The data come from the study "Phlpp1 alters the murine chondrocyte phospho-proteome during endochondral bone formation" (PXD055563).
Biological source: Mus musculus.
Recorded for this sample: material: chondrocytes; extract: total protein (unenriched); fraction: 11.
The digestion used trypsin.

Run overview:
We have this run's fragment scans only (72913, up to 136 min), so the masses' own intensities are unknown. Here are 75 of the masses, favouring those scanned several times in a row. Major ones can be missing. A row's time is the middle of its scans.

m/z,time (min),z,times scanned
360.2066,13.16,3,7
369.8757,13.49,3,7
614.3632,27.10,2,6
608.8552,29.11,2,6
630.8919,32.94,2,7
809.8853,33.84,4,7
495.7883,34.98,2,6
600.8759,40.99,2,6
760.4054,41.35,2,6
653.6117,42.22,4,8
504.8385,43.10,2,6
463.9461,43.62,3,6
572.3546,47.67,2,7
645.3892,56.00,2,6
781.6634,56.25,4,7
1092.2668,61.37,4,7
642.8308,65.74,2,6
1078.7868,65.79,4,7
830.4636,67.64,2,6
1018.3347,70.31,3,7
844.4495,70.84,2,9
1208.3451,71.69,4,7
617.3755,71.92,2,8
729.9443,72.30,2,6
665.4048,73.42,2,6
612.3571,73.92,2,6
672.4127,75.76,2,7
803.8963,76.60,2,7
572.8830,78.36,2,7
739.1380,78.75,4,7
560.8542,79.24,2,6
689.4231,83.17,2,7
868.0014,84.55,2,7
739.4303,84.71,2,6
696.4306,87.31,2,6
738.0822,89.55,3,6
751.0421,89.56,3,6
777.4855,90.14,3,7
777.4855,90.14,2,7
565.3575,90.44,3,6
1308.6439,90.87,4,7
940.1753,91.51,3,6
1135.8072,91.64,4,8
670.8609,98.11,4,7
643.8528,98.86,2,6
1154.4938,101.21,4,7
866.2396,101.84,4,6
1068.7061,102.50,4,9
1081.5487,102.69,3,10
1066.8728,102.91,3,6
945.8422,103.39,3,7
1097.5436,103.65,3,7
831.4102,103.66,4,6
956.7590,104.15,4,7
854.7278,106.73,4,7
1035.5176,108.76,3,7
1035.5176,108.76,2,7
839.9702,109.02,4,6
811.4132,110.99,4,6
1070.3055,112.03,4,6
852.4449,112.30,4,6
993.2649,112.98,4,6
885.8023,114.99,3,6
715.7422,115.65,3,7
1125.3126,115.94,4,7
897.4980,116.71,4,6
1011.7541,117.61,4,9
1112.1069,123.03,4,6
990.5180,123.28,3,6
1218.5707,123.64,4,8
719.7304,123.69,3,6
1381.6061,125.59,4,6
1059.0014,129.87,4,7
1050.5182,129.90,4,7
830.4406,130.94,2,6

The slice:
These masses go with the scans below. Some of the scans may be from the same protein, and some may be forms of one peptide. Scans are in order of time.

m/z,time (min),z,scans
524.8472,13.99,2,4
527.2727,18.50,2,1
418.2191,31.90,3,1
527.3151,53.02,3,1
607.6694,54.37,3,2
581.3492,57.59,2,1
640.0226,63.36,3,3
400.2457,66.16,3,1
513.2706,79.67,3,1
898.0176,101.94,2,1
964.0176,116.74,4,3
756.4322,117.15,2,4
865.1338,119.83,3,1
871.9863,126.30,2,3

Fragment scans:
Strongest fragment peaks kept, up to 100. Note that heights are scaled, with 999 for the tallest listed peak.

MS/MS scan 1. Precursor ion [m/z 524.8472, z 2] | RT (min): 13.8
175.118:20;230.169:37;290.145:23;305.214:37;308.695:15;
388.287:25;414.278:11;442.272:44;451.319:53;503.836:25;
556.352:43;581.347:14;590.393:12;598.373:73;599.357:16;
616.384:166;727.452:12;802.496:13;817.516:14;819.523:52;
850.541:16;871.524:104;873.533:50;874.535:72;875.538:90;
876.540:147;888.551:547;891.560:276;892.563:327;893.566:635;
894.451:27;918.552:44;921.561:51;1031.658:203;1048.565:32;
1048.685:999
Suggested sequence: unassigned

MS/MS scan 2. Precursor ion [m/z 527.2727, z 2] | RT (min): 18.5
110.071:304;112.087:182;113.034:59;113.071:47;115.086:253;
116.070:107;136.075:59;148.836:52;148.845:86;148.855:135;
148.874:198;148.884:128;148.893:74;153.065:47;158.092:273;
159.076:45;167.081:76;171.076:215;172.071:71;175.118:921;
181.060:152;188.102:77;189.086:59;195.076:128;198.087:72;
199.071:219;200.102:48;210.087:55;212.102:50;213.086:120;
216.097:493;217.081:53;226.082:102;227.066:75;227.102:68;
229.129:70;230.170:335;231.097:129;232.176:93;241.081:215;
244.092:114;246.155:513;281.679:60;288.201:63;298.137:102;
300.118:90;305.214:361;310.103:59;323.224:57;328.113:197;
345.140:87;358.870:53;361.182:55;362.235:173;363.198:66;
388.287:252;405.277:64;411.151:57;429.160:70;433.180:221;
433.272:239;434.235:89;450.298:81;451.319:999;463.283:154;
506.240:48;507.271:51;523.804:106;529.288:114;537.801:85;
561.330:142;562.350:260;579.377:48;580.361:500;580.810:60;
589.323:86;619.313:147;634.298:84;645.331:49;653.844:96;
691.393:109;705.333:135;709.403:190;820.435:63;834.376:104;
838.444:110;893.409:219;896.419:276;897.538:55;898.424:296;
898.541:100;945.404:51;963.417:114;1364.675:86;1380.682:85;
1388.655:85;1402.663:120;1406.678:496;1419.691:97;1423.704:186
Suggested sequence: GSAEEEK[+304.2071] (probable)
Source protein: Spermatogenesis-defective protein 39 homolog (Vipas39, Q8BGQ1)
Peak assignments: [(188.102, "a3"), (198.087, "b3-H2O"), (216.097, "b3"), (305.214, "whole tag"), (345.140, "b4"), (451.319, "y1"), (562.350, "y2-H2O"), (580.361, "y2"), (691.393, "y3-H2O"), (709.403, "y3"), (820.435, "y4-H2O"), (838.444, "y4")]

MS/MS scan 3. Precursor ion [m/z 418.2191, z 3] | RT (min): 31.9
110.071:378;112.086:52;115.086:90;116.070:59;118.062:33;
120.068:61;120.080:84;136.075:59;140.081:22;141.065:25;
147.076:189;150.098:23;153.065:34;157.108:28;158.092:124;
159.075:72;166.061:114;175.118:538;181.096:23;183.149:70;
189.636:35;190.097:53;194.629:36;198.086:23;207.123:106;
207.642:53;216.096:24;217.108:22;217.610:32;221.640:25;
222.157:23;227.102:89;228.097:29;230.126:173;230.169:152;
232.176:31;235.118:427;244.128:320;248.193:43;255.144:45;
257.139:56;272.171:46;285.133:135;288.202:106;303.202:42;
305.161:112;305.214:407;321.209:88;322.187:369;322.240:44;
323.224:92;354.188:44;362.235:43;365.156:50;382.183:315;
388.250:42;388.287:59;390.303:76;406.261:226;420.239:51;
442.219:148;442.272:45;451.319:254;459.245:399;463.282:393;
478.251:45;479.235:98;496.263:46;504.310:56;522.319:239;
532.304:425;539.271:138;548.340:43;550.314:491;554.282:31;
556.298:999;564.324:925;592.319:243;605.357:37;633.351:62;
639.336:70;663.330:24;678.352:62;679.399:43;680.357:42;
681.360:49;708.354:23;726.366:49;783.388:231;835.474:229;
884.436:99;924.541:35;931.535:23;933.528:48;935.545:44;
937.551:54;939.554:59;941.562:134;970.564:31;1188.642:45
Suggested sequence: [+304.2071]-TGSM[+15.9949]PHFR (confident)
Source protein: Chondroitin sulfate proteoglycan 4 (Cspg4, Q8VHY0)
Peak assignments: [(110.071, "Imm-H"), (112.086, "Imm-R-NH3"), (120.080, "Imm-F"), (157.108, "y1-H2O"), (158.092, "y1-NH3"), (175.118, "y1"), (207.123, "PH-CO internal"), (230.126, "y3(2+)"), (235.118, "PH internal"), (257.139, "HF-CO internal"), (285.133, "HF internal"), (305.161, "y2-NH3"), (305.214, "whole tag"), (322.187, "y2"), (406.261, "b1"), (442.219, "y3-NH3"), (459.245, "y3"), (463.282, "b2"), (522.319, "a3"), (532.304, "b3-H2O"), (539.271, "y4-NH3"), (550.314, "b3"), (556.298, "y4"), (633.351, "b4-CH4SO"), (639.336, "y5-CH4SO"), (726.366, "y6-CH4SO"), (783.388, "y7-CH4SO")]

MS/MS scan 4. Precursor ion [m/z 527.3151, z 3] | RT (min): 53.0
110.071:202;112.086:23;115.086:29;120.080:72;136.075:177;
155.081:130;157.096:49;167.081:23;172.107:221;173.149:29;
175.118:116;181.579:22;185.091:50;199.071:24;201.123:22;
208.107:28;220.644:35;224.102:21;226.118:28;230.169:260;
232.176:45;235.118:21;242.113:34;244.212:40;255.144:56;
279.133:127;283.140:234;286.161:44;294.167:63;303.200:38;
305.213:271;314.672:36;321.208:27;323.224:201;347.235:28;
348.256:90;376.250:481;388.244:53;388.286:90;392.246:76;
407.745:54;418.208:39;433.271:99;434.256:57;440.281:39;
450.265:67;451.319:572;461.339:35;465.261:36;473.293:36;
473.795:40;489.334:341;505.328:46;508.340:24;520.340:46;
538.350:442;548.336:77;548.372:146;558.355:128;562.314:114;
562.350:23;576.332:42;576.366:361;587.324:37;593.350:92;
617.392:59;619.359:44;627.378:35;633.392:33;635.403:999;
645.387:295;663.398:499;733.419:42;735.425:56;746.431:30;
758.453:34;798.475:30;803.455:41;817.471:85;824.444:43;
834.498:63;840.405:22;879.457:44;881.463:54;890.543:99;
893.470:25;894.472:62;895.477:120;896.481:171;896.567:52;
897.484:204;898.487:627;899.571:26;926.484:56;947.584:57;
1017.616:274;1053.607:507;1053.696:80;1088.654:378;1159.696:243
Suggested sequence: [+304.2071]-ALSSPGQPSK[+304.2071] (confident)
Source protein: Mothers against decapentaplegic homolog 5 (Smad5, P97454)
Peak assignments: [(224.102, "SPG-H2O internal"), (242.113, "SPG internal"), (283.140, "PGQ internal"), (305.213, "whole tag"), (348.256, "a1"), (376.250, "b1"), (450.265, "y6-H2O(2+)"), (451.319, "y1"), (461.339, "a2"), (489.334, "b2"), (520.340, "y2-H2O"), (538.350, "y2"), (548.372, "a3"), (558.355, "b3-H2O"), (576.366, "b3"), (617.392, "y3-H2O"), (635.403, "y3"), (645.387, "b4-H2O"), (663.398, "b4"), (746.431, "y4-NH3"), (803.455, "y5-NH3"), (817.471, "b6")]

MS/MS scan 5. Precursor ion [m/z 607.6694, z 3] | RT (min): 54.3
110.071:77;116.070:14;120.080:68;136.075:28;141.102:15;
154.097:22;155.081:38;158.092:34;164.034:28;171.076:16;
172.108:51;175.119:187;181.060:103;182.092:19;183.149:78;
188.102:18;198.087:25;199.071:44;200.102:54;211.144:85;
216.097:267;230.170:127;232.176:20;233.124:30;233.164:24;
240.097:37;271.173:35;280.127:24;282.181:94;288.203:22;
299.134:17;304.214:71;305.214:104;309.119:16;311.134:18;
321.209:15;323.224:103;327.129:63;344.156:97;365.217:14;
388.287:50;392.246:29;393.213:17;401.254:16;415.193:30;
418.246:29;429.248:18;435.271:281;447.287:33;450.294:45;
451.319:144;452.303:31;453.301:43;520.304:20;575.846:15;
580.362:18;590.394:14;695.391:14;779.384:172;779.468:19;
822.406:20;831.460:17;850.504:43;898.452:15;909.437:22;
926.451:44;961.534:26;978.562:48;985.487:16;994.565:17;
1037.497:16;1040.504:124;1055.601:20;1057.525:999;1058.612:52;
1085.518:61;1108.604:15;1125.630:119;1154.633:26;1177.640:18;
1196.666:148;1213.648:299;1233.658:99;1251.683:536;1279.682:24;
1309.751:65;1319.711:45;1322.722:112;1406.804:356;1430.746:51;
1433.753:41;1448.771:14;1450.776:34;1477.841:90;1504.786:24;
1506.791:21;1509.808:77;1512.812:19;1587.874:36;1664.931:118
Suggested sequence: SQQAPLAFQAGDK[+304.2071]R (confident)
Source protein: Chondroitin sulfate proteoglycan 4 (Cspg4, Q8VHY0)
Peak assignments: [(120.080, "Imm-F"), (158.092, "y1-NH3"), (175.119, "y1"), (188.102, "a2"), (198.087, "b2-H2O"), (199.071, "b2-NH3"), (216.097, "b2"), (282.181, "APL internal"), (304.214, "y2(2+)"), (305.214, "whole tag"), (327.129, "b3-NH3"), (344.156, "b3"), (415.193, "b4"), (429.248, "PLAF internal"), (590.394, "y2-NH3"), (695.391, "y10-NH3(2+)"), (779.468, "y4"), (850.504, "y5"), (961.534, "y6-NH3"), (978.562, "y6"), (1108.604, "y7-NH3"), (1125.630, "y7"), (1196.666, "y8"), (1309.751, "y9"), (1406.804, "y10"), (1477.841, "y11")]

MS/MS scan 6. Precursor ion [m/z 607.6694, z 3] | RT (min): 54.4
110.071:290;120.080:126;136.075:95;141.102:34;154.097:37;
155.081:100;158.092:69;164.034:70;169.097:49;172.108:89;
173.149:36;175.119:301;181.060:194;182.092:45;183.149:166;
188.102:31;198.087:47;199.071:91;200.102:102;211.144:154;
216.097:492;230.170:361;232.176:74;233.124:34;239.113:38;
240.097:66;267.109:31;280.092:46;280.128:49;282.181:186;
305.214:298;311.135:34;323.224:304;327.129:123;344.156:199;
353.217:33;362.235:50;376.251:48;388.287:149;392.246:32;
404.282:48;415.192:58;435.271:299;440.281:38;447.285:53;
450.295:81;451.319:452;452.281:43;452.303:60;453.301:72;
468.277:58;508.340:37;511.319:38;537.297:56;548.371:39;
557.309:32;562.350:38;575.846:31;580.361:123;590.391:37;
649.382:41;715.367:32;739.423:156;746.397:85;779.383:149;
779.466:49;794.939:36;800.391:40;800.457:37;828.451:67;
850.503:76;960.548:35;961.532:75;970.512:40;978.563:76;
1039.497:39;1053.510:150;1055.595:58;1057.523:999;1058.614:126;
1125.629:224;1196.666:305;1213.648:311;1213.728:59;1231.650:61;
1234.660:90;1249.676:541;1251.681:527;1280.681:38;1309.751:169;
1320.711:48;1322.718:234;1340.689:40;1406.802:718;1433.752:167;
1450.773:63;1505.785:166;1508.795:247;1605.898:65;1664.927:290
Same precursor as scan 5 and at about the same time. The peaks in common include that scan's y1, y4, y5, y6, y7, y8, y9 and y10.
Suggested sequence: SQQAPLAFQAGDK[+304.2071]R (confident)
Source protein: Chondroitin sulfate proteoglycan 4 (Cspg4, Q8VHY0)
Peak assignments: [(120.080, "Imm-F"), (158.092, "y1-NH3"), (175.119, "y1"), (188.102, "a2"), (198.087, "b2-H2O"), (199.071, "b2-NH3"), (216.097, "b2"), (282.181, "APL internal"), (305.214, "whole tag"), (327.129, "b3-NH3"), (344.156, "b3"), (353.217, "y3-NH3(2+)"), (415.192, "b4"), (557.309, "PLAFQ internal"), (590.391, "y2-NH3"), (739.423, "y11(2+)"), (779.466, "y4"), (794.939, "y12-NH3(2+)"), (850.503, "y5"), (960.548, "y6-H2O"), (961.532, "y6-NH3"), (978.563, "y6"), (1125.629, "y7"), (1196.666, "y8"), (1309.751, "y9"), (1406.802, "y10"), (1605.898, "y12")]

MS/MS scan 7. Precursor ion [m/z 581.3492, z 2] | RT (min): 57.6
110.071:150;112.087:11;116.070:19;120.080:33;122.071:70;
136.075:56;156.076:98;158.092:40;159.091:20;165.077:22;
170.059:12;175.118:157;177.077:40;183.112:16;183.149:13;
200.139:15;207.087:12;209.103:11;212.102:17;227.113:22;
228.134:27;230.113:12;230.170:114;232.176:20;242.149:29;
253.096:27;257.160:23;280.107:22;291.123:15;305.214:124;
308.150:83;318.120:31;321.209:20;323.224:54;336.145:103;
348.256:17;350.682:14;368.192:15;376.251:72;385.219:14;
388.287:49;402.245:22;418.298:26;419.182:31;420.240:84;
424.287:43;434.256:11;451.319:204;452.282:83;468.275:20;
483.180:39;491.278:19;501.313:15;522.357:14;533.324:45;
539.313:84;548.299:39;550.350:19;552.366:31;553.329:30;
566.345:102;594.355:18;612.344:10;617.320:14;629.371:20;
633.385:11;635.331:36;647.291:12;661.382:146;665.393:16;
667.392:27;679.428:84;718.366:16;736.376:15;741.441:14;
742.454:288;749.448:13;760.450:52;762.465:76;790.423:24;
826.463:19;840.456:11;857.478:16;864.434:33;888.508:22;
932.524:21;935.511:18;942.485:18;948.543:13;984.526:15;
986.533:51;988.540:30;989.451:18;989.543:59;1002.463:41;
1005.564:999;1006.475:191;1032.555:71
Suggested sequence: [+304.2071]-DLQVQVR (confident)
Source protein: Protein GPR108 (Gpr108, Q91WD0)
Peak assignments: [(112.087, "Imm-R-NH3"), (158.092, "y1-NH3"), (175.118, "y1"), (257.160, "y2-NH3"), (305.214, "whole tag"), (385.219, "y3-NH3"), (402.245, "y3"), (420.240, "b1"), (501.313, "y4"), (533.324, "b2"), (612.344, "y5-NH3"), (629.371, "y5"), (633.385, "a3"), (661.382, "b3"), (742.454, "y6"), (760.450, "b4"), (888.508, "b5")]

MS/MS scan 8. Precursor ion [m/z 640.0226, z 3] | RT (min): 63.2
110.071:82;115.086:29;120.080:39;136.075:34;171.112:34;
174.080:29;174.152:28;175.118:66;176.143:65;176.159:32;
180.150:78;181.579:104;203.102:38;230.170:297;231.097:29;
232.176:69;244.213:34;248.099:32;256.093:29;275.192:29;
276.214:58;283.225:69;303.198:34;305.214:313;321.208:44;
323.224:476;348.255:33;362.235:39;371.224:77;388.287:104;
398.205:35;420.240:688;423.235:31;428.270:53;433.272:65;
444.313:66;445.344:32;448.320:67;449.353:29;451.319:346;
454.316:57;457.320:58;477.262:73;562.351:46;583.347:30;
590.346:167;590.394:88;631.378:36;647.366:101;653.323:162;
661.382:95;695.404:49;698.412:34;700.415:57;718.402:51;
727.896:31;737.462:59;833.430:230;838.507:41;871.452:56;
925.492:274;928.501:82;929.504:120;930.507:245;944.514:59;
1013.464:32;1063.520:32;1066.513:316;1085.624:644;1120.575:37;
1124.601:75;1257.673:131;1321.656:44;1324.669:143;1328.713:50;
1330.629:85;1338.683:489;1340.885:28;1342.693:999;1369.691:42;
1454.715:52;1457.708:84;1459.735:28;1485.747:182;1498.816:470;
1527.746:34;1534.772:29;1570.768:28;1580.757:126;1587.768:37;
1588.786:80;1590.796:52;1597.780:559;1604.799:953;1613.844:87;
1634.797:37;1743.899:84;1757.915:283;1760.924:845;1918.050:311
Suggested sequence: [+304.2071]-N[+0.9840]GLAGDTETFRK[+304.2071] (confident)
Source protein: Chondroitin sulfate proteoglycan 4 (Cspg4, Q8VHY0)
Peak assignments: [(120.080, "Imm-F"), (305.214, "whole tag"), (420.240, "b1"), (428.270, "y4(2+)"), (451.319, "y1"), (477.262, "b2"), (562.351, "a3"), (590.346, "b3"), (590.394, "y2-NH3"), (661.382, "b4"), (718.402, "b5"), (737.462, "y3-NH3"), (833.430, "b6"), (838.507, "y4-NH3"), (1063.520, "b8"), (1085.624, "y6"), (1257.673, "y8"), (1328.713, "y9"), (1498.816, "y11"), (1918.050, "prec")]

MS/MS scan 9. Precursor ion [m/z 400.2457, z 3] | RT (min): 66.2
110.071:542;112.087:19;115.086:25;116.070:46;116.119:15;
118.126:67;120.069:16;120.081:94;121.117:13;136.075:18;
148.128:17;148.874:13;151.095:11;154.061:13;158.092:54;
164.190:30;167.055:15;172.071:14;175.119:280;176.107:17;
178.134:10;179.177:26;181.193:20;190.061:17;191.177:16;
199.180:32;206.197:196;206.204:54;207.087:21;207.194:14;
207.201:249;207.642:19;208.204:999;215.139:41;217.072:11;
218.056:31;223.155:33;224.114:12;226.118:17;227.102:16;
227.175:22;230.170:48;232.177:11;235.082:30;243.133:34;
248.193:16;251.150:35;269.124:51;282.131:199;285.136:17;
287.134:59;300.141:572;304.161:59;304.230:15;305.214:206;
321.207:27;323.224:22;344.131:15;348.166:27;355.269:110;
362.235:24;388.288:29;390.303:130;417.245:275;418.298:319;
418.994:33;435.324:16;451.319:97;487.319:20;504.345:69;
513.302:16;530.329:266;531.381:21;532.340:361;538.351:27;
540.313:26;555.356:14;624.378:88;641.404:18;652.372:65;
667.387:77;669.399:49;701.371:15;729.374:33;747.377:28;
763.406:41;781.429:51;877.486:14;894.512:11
Suggested sequence: [+304.2071]-LNHLLER (confident)
Source protein: GPI-anchor transamidase component GPAA1 (Gpaa1, Q9WTK3)
Peak assignments: [(110.071, "Imm-H"), (112.087, "Imm-R-NH3"), (158.092, "y1-NH3"), (175.119, "y1"), (287.134, "y2-NH3"), (304.161, "y2"), (305.214, "whole tag"), (390.303, "a1"), (417.245, "y3"), (418.298, "b1"), (504.345, "a2"), (513.302, "y4-NH3"), (530.329, "y4"), (532.340, "b2"), (641.404, "a3"), (652.372, "b3-NH3"), (667.387, "y5"), (669.399, "b3"), (781.429, "y6")]

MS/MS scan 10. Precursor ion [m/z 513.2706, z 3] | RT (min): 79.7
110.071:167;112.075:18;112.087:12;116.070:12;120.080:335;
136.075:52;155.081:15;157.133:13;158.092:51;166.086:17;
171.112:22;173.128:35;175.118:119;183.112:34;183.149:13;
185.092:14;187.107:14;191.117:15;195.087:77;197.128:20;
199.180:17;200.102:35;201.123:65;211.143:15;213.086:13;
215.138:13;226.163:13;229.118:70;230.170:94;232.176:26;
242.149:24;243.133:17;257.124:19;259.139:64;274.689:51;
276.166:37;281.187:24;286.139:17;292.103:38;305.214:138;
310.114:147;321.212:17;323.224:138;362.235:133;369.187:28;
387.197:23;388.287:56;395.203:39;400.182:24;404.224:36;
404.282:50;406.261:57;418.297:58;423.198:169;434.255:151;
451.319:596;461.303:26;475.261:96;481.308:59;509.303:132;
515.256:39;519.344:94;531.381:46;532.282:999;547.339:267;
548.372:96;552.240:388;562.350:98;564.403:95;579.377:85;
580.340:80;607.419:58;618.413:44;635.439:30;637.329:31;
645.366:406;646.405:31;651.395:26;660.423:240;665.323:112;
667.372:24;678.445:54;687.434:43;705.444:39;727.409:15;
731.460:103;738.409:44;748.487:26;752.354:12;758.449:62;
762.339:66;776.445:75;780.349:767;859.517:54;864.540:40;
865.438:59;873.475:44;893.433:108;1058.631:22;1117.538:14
Suggested sequence: HGDLELDILGAQTR (confident)
Source protein: Chondroitin sulfate proteoglycan 4 (Cspg4, Q8VHY0)
Peak assignments: [(110.071, "Imm-H"), (112.087, "Imm-R-NH3"), (158.092, "y1-NH3"), (171.112, "LG internal"), (175.118, "y1"), (195.087, "b2"), (200.102, "AQ internal"), (201.123, "DL-CO internal"), (215.138, "LE-CO internal"), (229.118, "DL internal"), (242.149, "LGA internal"), (243.133, "LE internal"), (257.124, "GAQ internal"), (259.139, "y2-NH3"), (276.166, "y2"), (286.139, "GDL internal"), (292.103, "b3-H2O"), (310.114, "b3"), (387.197, "y3-NH3"), (395.203, "a4"), (404.224, "y3"), (423.198, "b4"), (475.261, "y4"), (515.256, "y5-NH3"), (532.282, "y5"), (552.240, "b5"), (637.329, "a6"), (645.366, "y6"), (665.323, "b6"), (752.354, "a7"), (758.449, "y7"), (762.339, "b7-H2O"), (780.349, "b7"), (865.438, "a8"), (873.475, "y8"), (893.433, "b8")]

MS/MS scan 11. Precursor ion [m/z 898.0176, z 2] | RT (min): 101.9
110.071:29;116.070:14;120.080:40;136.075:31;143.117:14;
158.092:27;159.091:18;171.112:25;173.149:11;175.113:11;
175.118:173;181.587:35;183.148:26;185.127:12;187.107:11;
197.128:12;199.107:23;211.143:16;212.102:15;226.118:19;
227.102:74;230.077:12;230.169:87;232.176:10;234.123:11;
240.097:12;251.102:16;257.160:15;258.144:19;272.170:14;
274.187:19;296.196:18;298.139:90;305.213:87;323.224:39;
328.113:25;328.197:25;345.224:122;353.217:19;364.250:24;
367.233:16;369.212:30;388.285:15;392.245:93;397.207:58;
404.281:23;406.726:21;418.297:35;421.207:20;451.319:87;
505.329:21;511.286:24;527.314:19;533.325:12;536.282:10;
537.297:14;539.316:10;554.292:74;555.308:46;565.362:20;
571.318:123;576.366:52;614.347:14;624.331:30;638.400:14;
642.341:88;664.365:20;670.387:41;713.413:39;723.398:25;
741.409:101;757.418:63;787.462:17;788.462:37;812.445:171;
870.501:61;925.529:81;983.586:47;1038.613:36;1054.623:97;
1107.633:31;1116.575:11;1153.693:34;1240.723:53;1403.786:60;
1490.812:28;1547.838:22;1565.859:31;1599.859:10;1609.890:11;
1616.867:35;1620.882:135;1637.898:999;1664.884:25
Suggested sequence: [+304.2071]-SYSVALLSVPEAVR (confident)
Source protein: Chondroitin sulfate proteoglycan 4 (Cspg4, Q8VHY0)
Peak assignments: [(136.075, "Imm-Y"), (143.117, "VA-CO internal"), (158.092, "y1-NH3"), (171.112, "VA internal"), (175.118, "y1"), (185.127, "AL internal"), (187.107, "SV internal"), (197.128, "VP internal"), (199.107, "PE-CO internal"), (227.102, "PE internal"), (251.102, "YS internal"), (257.160, "y2-NH3"), (258.144, "SVA internal"), (274.187, "y2"), (298.139, "PEA internal"), (305.213, "whole tag"), (328.197, "y3-NH3"), (345.224, "y3"), (364.250, "a1"), (392.245, "b1"), (397.207, "VPEA internal"), (421.207, "YSVA internal"), (527.314, "a2"), (537.297, "b2-H2O"), (554.292, "y5-NH3"), (555.308, "b2"), (571.318, "y5"), (614.347, "a3"), (624.331, "b3-H2O"), (642.341, "b3"), (670.387, "y6"), (713.413, "a4"), (723.398, "b4-H2O"), (741.409, "b4"), (757.418, "y7"), (812.445, "b5"), (870.501, "y8"), (925.529, "b6"), (983.586, "y9"), (1038.613, "b7"), (1054.623, "y10"), (1107.633, "b8-H2O"), (1153.693, "y11"), (1240.723, "y12"), (1403.786, "y13")]

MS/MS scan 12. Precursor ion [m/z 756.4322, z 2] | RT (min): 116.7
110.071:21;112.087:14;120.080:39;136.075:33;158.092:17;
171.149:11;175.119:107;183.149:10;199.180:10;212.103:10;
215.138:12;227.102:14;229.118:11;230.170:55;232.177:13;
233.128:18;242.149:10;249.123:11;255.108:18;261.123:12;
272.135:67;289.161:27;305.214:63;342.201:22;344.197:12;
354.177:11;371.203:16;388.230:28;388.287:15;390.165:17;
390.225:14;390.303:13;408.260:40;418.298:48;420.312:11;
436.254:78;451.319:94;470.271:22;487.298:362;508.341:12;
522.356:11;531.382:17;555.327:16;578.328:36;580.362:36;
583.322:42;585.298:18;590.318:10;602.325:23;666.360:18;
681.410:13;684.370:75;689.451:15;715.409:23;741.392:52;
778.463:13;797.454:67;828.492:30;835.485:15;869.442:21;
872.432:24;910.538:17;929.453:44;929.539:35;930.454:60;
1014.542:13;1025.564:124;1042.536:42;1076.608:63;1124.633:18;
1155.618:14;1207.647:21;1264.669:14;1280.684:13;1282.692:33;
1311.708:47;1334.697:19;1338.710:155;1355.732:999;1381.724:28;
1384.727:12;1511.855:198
Suggested sequence: [+304.2071]-MFTLLDVVNR (confident)
Source protein: Chondroitin sulfate proteoglycan 4 (Cspg4, Q8VHY0)
Peak assignments: [(112.087, "Imm-R-NH3"), (120.080, "Imm-F"), (158.092, "y1-NH3"), (175.119, "y1"), (272.135, "y2-NH3"), (289.161, "y2"), (305.214, "whole tag"), (342.201, "LLD internal"), (371.203, "y3-NH3"), (388.230, "y3"), (408.260, "a1"), (436.254, "b1"), (470.271, "y4-NH3"), (487.298, "y4"), (555.327, "a2"), (583.322, "b2"), (585.298, "y5-NH3"), (602.325, "y5"), (666.360, "b3-H2O"), (684.370, "b3"), (715.409, "y6"), (797.454, "b4"), (828.492, "y7"), (910.538, "b5"), (929.539, "y8"), (1025.564, "b6"), (1076.608, "y9"), (1124.633, "b7"), (1511.855, "prec")]
Apparently also in the isolation window: [+304.2071]-LC[+57.0215]YMGLLQFGPTEK[+304.2071], 3+, precursor 755.75. Ions: y1 451.319, b2 578.328, y2 580.362, y3 681.410, b3 741.392, y4 778.463, y5 835.485, b4 872.432, b5 929.453, b6 1042.536, b7 1155.618

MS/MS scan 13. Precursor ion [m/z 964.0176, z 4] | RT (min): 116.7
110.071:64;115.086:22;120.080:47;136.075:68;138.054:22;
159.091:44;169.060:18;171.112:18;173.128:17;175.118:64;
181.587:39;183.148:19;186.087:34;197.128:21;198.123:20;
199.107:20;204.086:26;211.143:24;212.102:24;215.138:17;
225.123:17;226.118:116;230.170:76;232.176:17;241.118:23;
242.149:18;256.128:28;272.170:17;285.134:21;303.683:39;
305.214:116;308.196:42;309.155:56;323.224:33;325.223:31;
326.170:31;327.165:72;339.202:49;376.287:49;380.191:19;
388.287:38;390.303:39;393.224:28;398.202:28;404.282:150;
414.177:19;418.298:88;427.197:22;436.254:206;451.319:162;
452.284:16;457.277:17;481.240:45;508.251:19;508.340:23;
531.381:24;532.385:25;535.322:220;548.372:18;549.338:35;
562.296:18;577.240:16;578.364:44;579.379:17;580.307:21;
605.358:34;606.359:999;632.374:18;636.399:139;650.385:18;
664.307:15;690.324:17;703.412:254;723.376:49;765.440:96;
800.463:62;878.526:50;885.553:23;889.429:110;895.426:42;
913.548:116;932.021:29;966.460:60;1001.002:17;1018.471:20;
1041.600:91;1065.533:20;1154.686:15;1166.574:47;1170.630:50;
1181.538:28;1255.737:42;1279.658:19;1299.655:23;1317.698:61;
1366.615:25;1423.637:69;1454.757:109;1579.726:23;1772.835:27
Suggested sequence: [+304.2071]-VMAPPLQITPQTATVAFDNVHFEYIEGQK[+304.2071] (confident)
Source protein: Iron-sulfur clusters transporter ABCB7, mitochondrial (Abcb7, Q61102)
Peak assignments: [(110.071, "Imm-H"), (120.080, "Imm-F"), (136.075, "Imm-Y"), (171.112, "VA internal"), (183.148, "PL-CO internal"), (186.087, "GQ internal"), (197.128, "IT-H2O internal"), (198.123, "PQ-CO internal"), (199.107, "TP internal"), (211.143, "PL internal"), (215.138, "IT internal"), (226.118, "PQ internal"), (242.149, "LQ internal"), (285.134, "HF internal"), (305.214, "whole tag"), (308.196, "PPL internal"), (309.155, "TPQ-H2O internal"), (327.165, "TPQ internal"), (339.202, "PLQ internal"), (376.287, "a1"), (398.202, "PQTA internal"), (404.282, "b1"), (414.177, "HFE internal"), (436.254, "PPLQ internal"), (451.319, "y1"), (452.284, "PLQI internal"), (535.322, "b2"), (549.338, "PPLQI internal"), (577.240, "HFEY internal"), (578.364, "a3"), (579.379, "y2"), (606.359, "b3"), (636.399, "y3"), (650.385, "PPLQIT internal"), (703.412, "b4"), (765.440, "y4"), (800.463, "b5"), (878.526, "y5"), (885.553, "a6"), (913.548, "b6"), (1001.002, "y14(2+)"), (1041.600, "b7"), (1154.686, "b8"), (1170.630, "y7"), (1255.737, "b9"), (1299.655, "y20(2+)"), (1317.698, "y8"), (1454.757, "y9")]

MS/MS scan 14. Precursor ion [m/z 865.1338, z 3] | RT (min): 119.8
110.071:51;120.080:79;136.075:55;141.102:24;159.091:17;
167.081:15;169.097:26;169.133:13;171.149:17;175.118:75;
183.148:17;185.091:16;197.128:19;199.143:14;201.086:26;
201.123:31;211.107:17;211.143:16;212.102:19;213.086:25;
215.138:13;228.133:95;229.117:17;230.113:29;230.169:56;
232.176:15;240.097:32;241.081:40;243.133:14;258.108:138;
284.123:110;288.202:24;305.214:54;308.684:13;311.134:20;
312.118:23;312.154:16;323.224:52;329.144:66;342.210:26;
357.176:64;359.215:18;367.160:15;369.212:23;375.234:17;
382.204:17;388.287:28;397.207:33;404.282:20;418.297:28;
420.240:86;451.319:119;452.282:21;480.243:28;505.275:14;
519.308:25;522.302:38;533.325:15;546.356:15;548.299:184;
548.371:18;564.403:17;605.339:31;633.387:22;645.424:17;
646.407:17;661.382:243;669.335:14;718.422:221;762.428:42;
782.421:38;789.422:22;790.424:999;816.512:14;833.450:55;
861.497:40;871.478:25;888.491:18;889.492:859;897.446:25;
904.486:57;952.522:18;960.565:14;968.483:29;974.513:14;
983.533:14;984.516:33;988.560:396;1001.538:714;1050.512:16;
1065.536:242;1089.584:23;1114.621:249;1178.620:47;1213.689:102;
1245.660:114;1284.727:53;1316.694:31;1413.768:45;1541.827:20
Suggested sequence: [+304.2071]-DQLEVVQEAVLPADIM[+15.9949]FSLR (confident)
Source protein: Chondroitin sulfate proteoglycan 4 (Cspg4, Q8VHY0)
Peak assignments: [(120.080, "Imm-F"), (141.102, "PA-CO internal"), (169.097, "PA internal"), (171.149, "VV-CO internal"), (175.118, "y1"), (183.148, "LP-CO internal"), (199.143, "VV internal"), (201.086, "EA internal"), (201.123, "SL internal"), (211.107, "EV-H2O internal"), (211.143, "LP internal"), (215.138, "LE-CO internal"), (228.133, "VQ internal"), (229.117, "EV internal"), (230.113, "QE-CO internal"), (240.097, "QE-H2O internal"), (243.133, "LE internal"), (258.108, "QE internal"), (284.123, "PAD internal"), (288.202, "y2"), (305.214, "whole tag"), (311.134, "QEA-H2O internal"), (329.144, "QEA internal"), (357.176, "VQE internal"), (375.234, "y3"), (397.207, "LPAD internal"), (420.240, "b1"), (505.275, "y4-NH3"), (522.302, "y4"), (548.299, "b2"), (605.339, "y5-CH4SO"), (633.387, "a3"), (661.382, "b3"), (669.335, "y5"), (718.422, "y6-CH4SO"), (762.428, "a4"), (782.421, "y6"), (790.424, "b4"), (833.450, "y7-CH4SO"), (861.497, "a5"), (871.478, "b5-H2O"), (889.492, "b5"), (897.446, "y7"), (904.486, "y8-CH4SO"), (960.565, "a6"), (968.483, "y8"), (988.560, "b6"), (1001.538, "y9-CH4SO"), (1065.536, "y9"), (1114.621, "y10-CH4SO"), (1178.620, "y10"), (1213.689, "y11-CH4SO"), (1245.660, "b8"), (1284.727, "y12-CH4SO"), (1316.694, "b9"), (1413.768, "y13-CH4SO"), (1541.827, "y14-CH4SO")]

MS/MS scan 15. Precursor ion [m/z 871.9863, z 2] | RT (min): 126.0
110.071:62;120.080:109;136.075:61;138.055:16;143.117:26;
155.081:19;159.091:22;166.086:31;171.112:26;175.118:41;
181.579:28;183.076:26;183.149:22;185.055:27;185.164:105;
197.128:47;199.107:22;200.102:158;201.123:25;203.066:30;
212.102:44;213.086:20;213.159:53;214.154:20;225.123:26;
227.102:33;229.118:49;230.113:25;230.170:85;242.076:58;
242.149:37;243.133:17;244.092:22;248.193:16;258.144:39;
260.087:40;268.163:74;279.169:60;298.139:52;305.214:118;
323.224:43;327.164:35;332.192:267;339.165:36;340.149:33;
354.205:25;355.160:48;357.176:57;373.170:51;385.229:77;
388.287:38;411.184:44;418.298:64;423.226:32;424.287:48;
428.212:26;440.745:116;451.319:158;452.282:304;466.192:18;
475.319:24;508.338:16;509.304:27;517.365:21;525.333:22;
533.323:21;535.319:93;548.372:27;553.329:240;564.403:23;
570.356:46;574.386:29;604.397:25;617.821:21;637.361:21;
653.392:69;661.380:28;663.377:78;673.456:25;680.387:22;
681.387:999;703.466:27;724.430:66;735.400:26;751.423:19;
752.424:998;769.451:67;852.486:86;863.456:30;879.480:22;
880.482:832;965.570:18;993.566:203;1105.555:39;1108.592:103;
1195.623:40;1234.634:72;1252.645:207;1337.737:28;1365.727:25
Suggested sequence: [+304.2071]-FTQAQLDSGLVLF (confident)
Source protein: Chondroitin sulfate proteoglycan 4 (Cspg4, Q8VHY0)
Peak assignments: [(120.080, "Imm-F"), (143.117, "GL-CO internal"), (166.086, "y1"), (171.112, "GL internal"), (185.055, "DS-H2O internal"), (185.164, "LV-CO internal"), (200.102, "QA internal"), (201.123, "LD-CO internal"), (203.066, "DS internal"), (212.102, "TQ-H2O internal"), (213.159, "LV internal"), (214.154, "QL-CO internal"), (229.118, "LD internal"), (230.113, "TQ internal"), (242.076, "DSG-H2O internal"), (242.149, "QL internal"), (258.144, "SGL internal"), (260.087, "DSG internal"), (279.169, "y2"), (305.214, "whole tag"), (357.176, "QLD internal"), (373.170, "LDSG internal"), (424.287, "a1"), (428.212, "AQLD internal"), (452.282, "b1"), (525.333, "a2"), (535.319, "b2-H2O"), (553.329, "b2"), (653.392, "a3"), (663.377, "b3-H2O"), (681.387, "b3"), (724.430, "a4"), (735.400, "b4-NH3"), (752.424, "b4"), (852.486, "a5"), (880.482, "b5"), (965.570, "a6"), (993.566, "b6"), (1108.592, "b7"), (1195.623, "b8"), (1234.634, "b9-H2O"), (1252.645, "b9"), (1337.737, "a10"), (1365.727, "b10")]

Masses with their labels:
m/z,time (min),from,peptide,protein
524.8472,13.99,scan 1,not assigned,-
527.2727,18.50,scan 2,GSAEEEK[+304.2071],Vipas39
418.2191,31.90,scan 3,[+304.2071]-TGSM[+15.9949]PHFR,Cspg4
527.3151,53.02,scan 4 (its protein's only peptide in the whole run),[+304.2071]-ALSSPGQPSK[+304.2071],Smad5 (rests on one peptide)
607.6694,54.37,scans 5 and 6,SQQAPLAFQAGDK[+304.2071]R,Cspg4
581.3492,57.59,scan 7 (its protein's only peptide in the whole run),[+304.2071]-DLQVQVR,Gpr108 (rests on one peptide)
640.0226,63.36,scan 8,[+304.2071]-N[+0.9840]GLAGDTETFRK[+304.2071],Cspg4
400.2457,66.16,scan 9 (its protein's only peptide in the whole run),[+304.2071]-LNHLLER,Gpaa1 (rests on one peptide)
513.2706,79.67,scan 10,HGDLELDILGAQTR,Cspg4
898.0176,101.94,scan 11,[+304.2071]-SYSVALLSVPEAVR,Cspg4
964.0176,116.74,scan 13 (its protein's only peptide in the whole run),[+304.2071]-VMAPPLQITPQTATVAFDNVHFEYIEGQK[+304.2071],Abcb7 (rests on one peptide)
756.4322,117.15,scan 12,[+304.2071]-MFTLLDVVNR,Cspg4
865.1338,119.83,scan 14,[+304.2071]-DQLEVVQEAVLPADIM[+15.9949]FSLR,Cspg4
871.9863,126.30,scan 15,[+304.2071]-FTQAQLDSGLVLF,Cspg4

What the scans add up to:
- Scans 3, 5, 6, 8, 10, 11, 12, 14 and 15: 8 peptides of Chondroitin sulfate proteoglycan 4 (Cspg4, Q8VHY0). These scans cover residues 235-248, 479-492, 494-503, 1265-1284, 1539-1551, 2082-2089, 2175-2188 and 2271-2282 of its 2327 residues.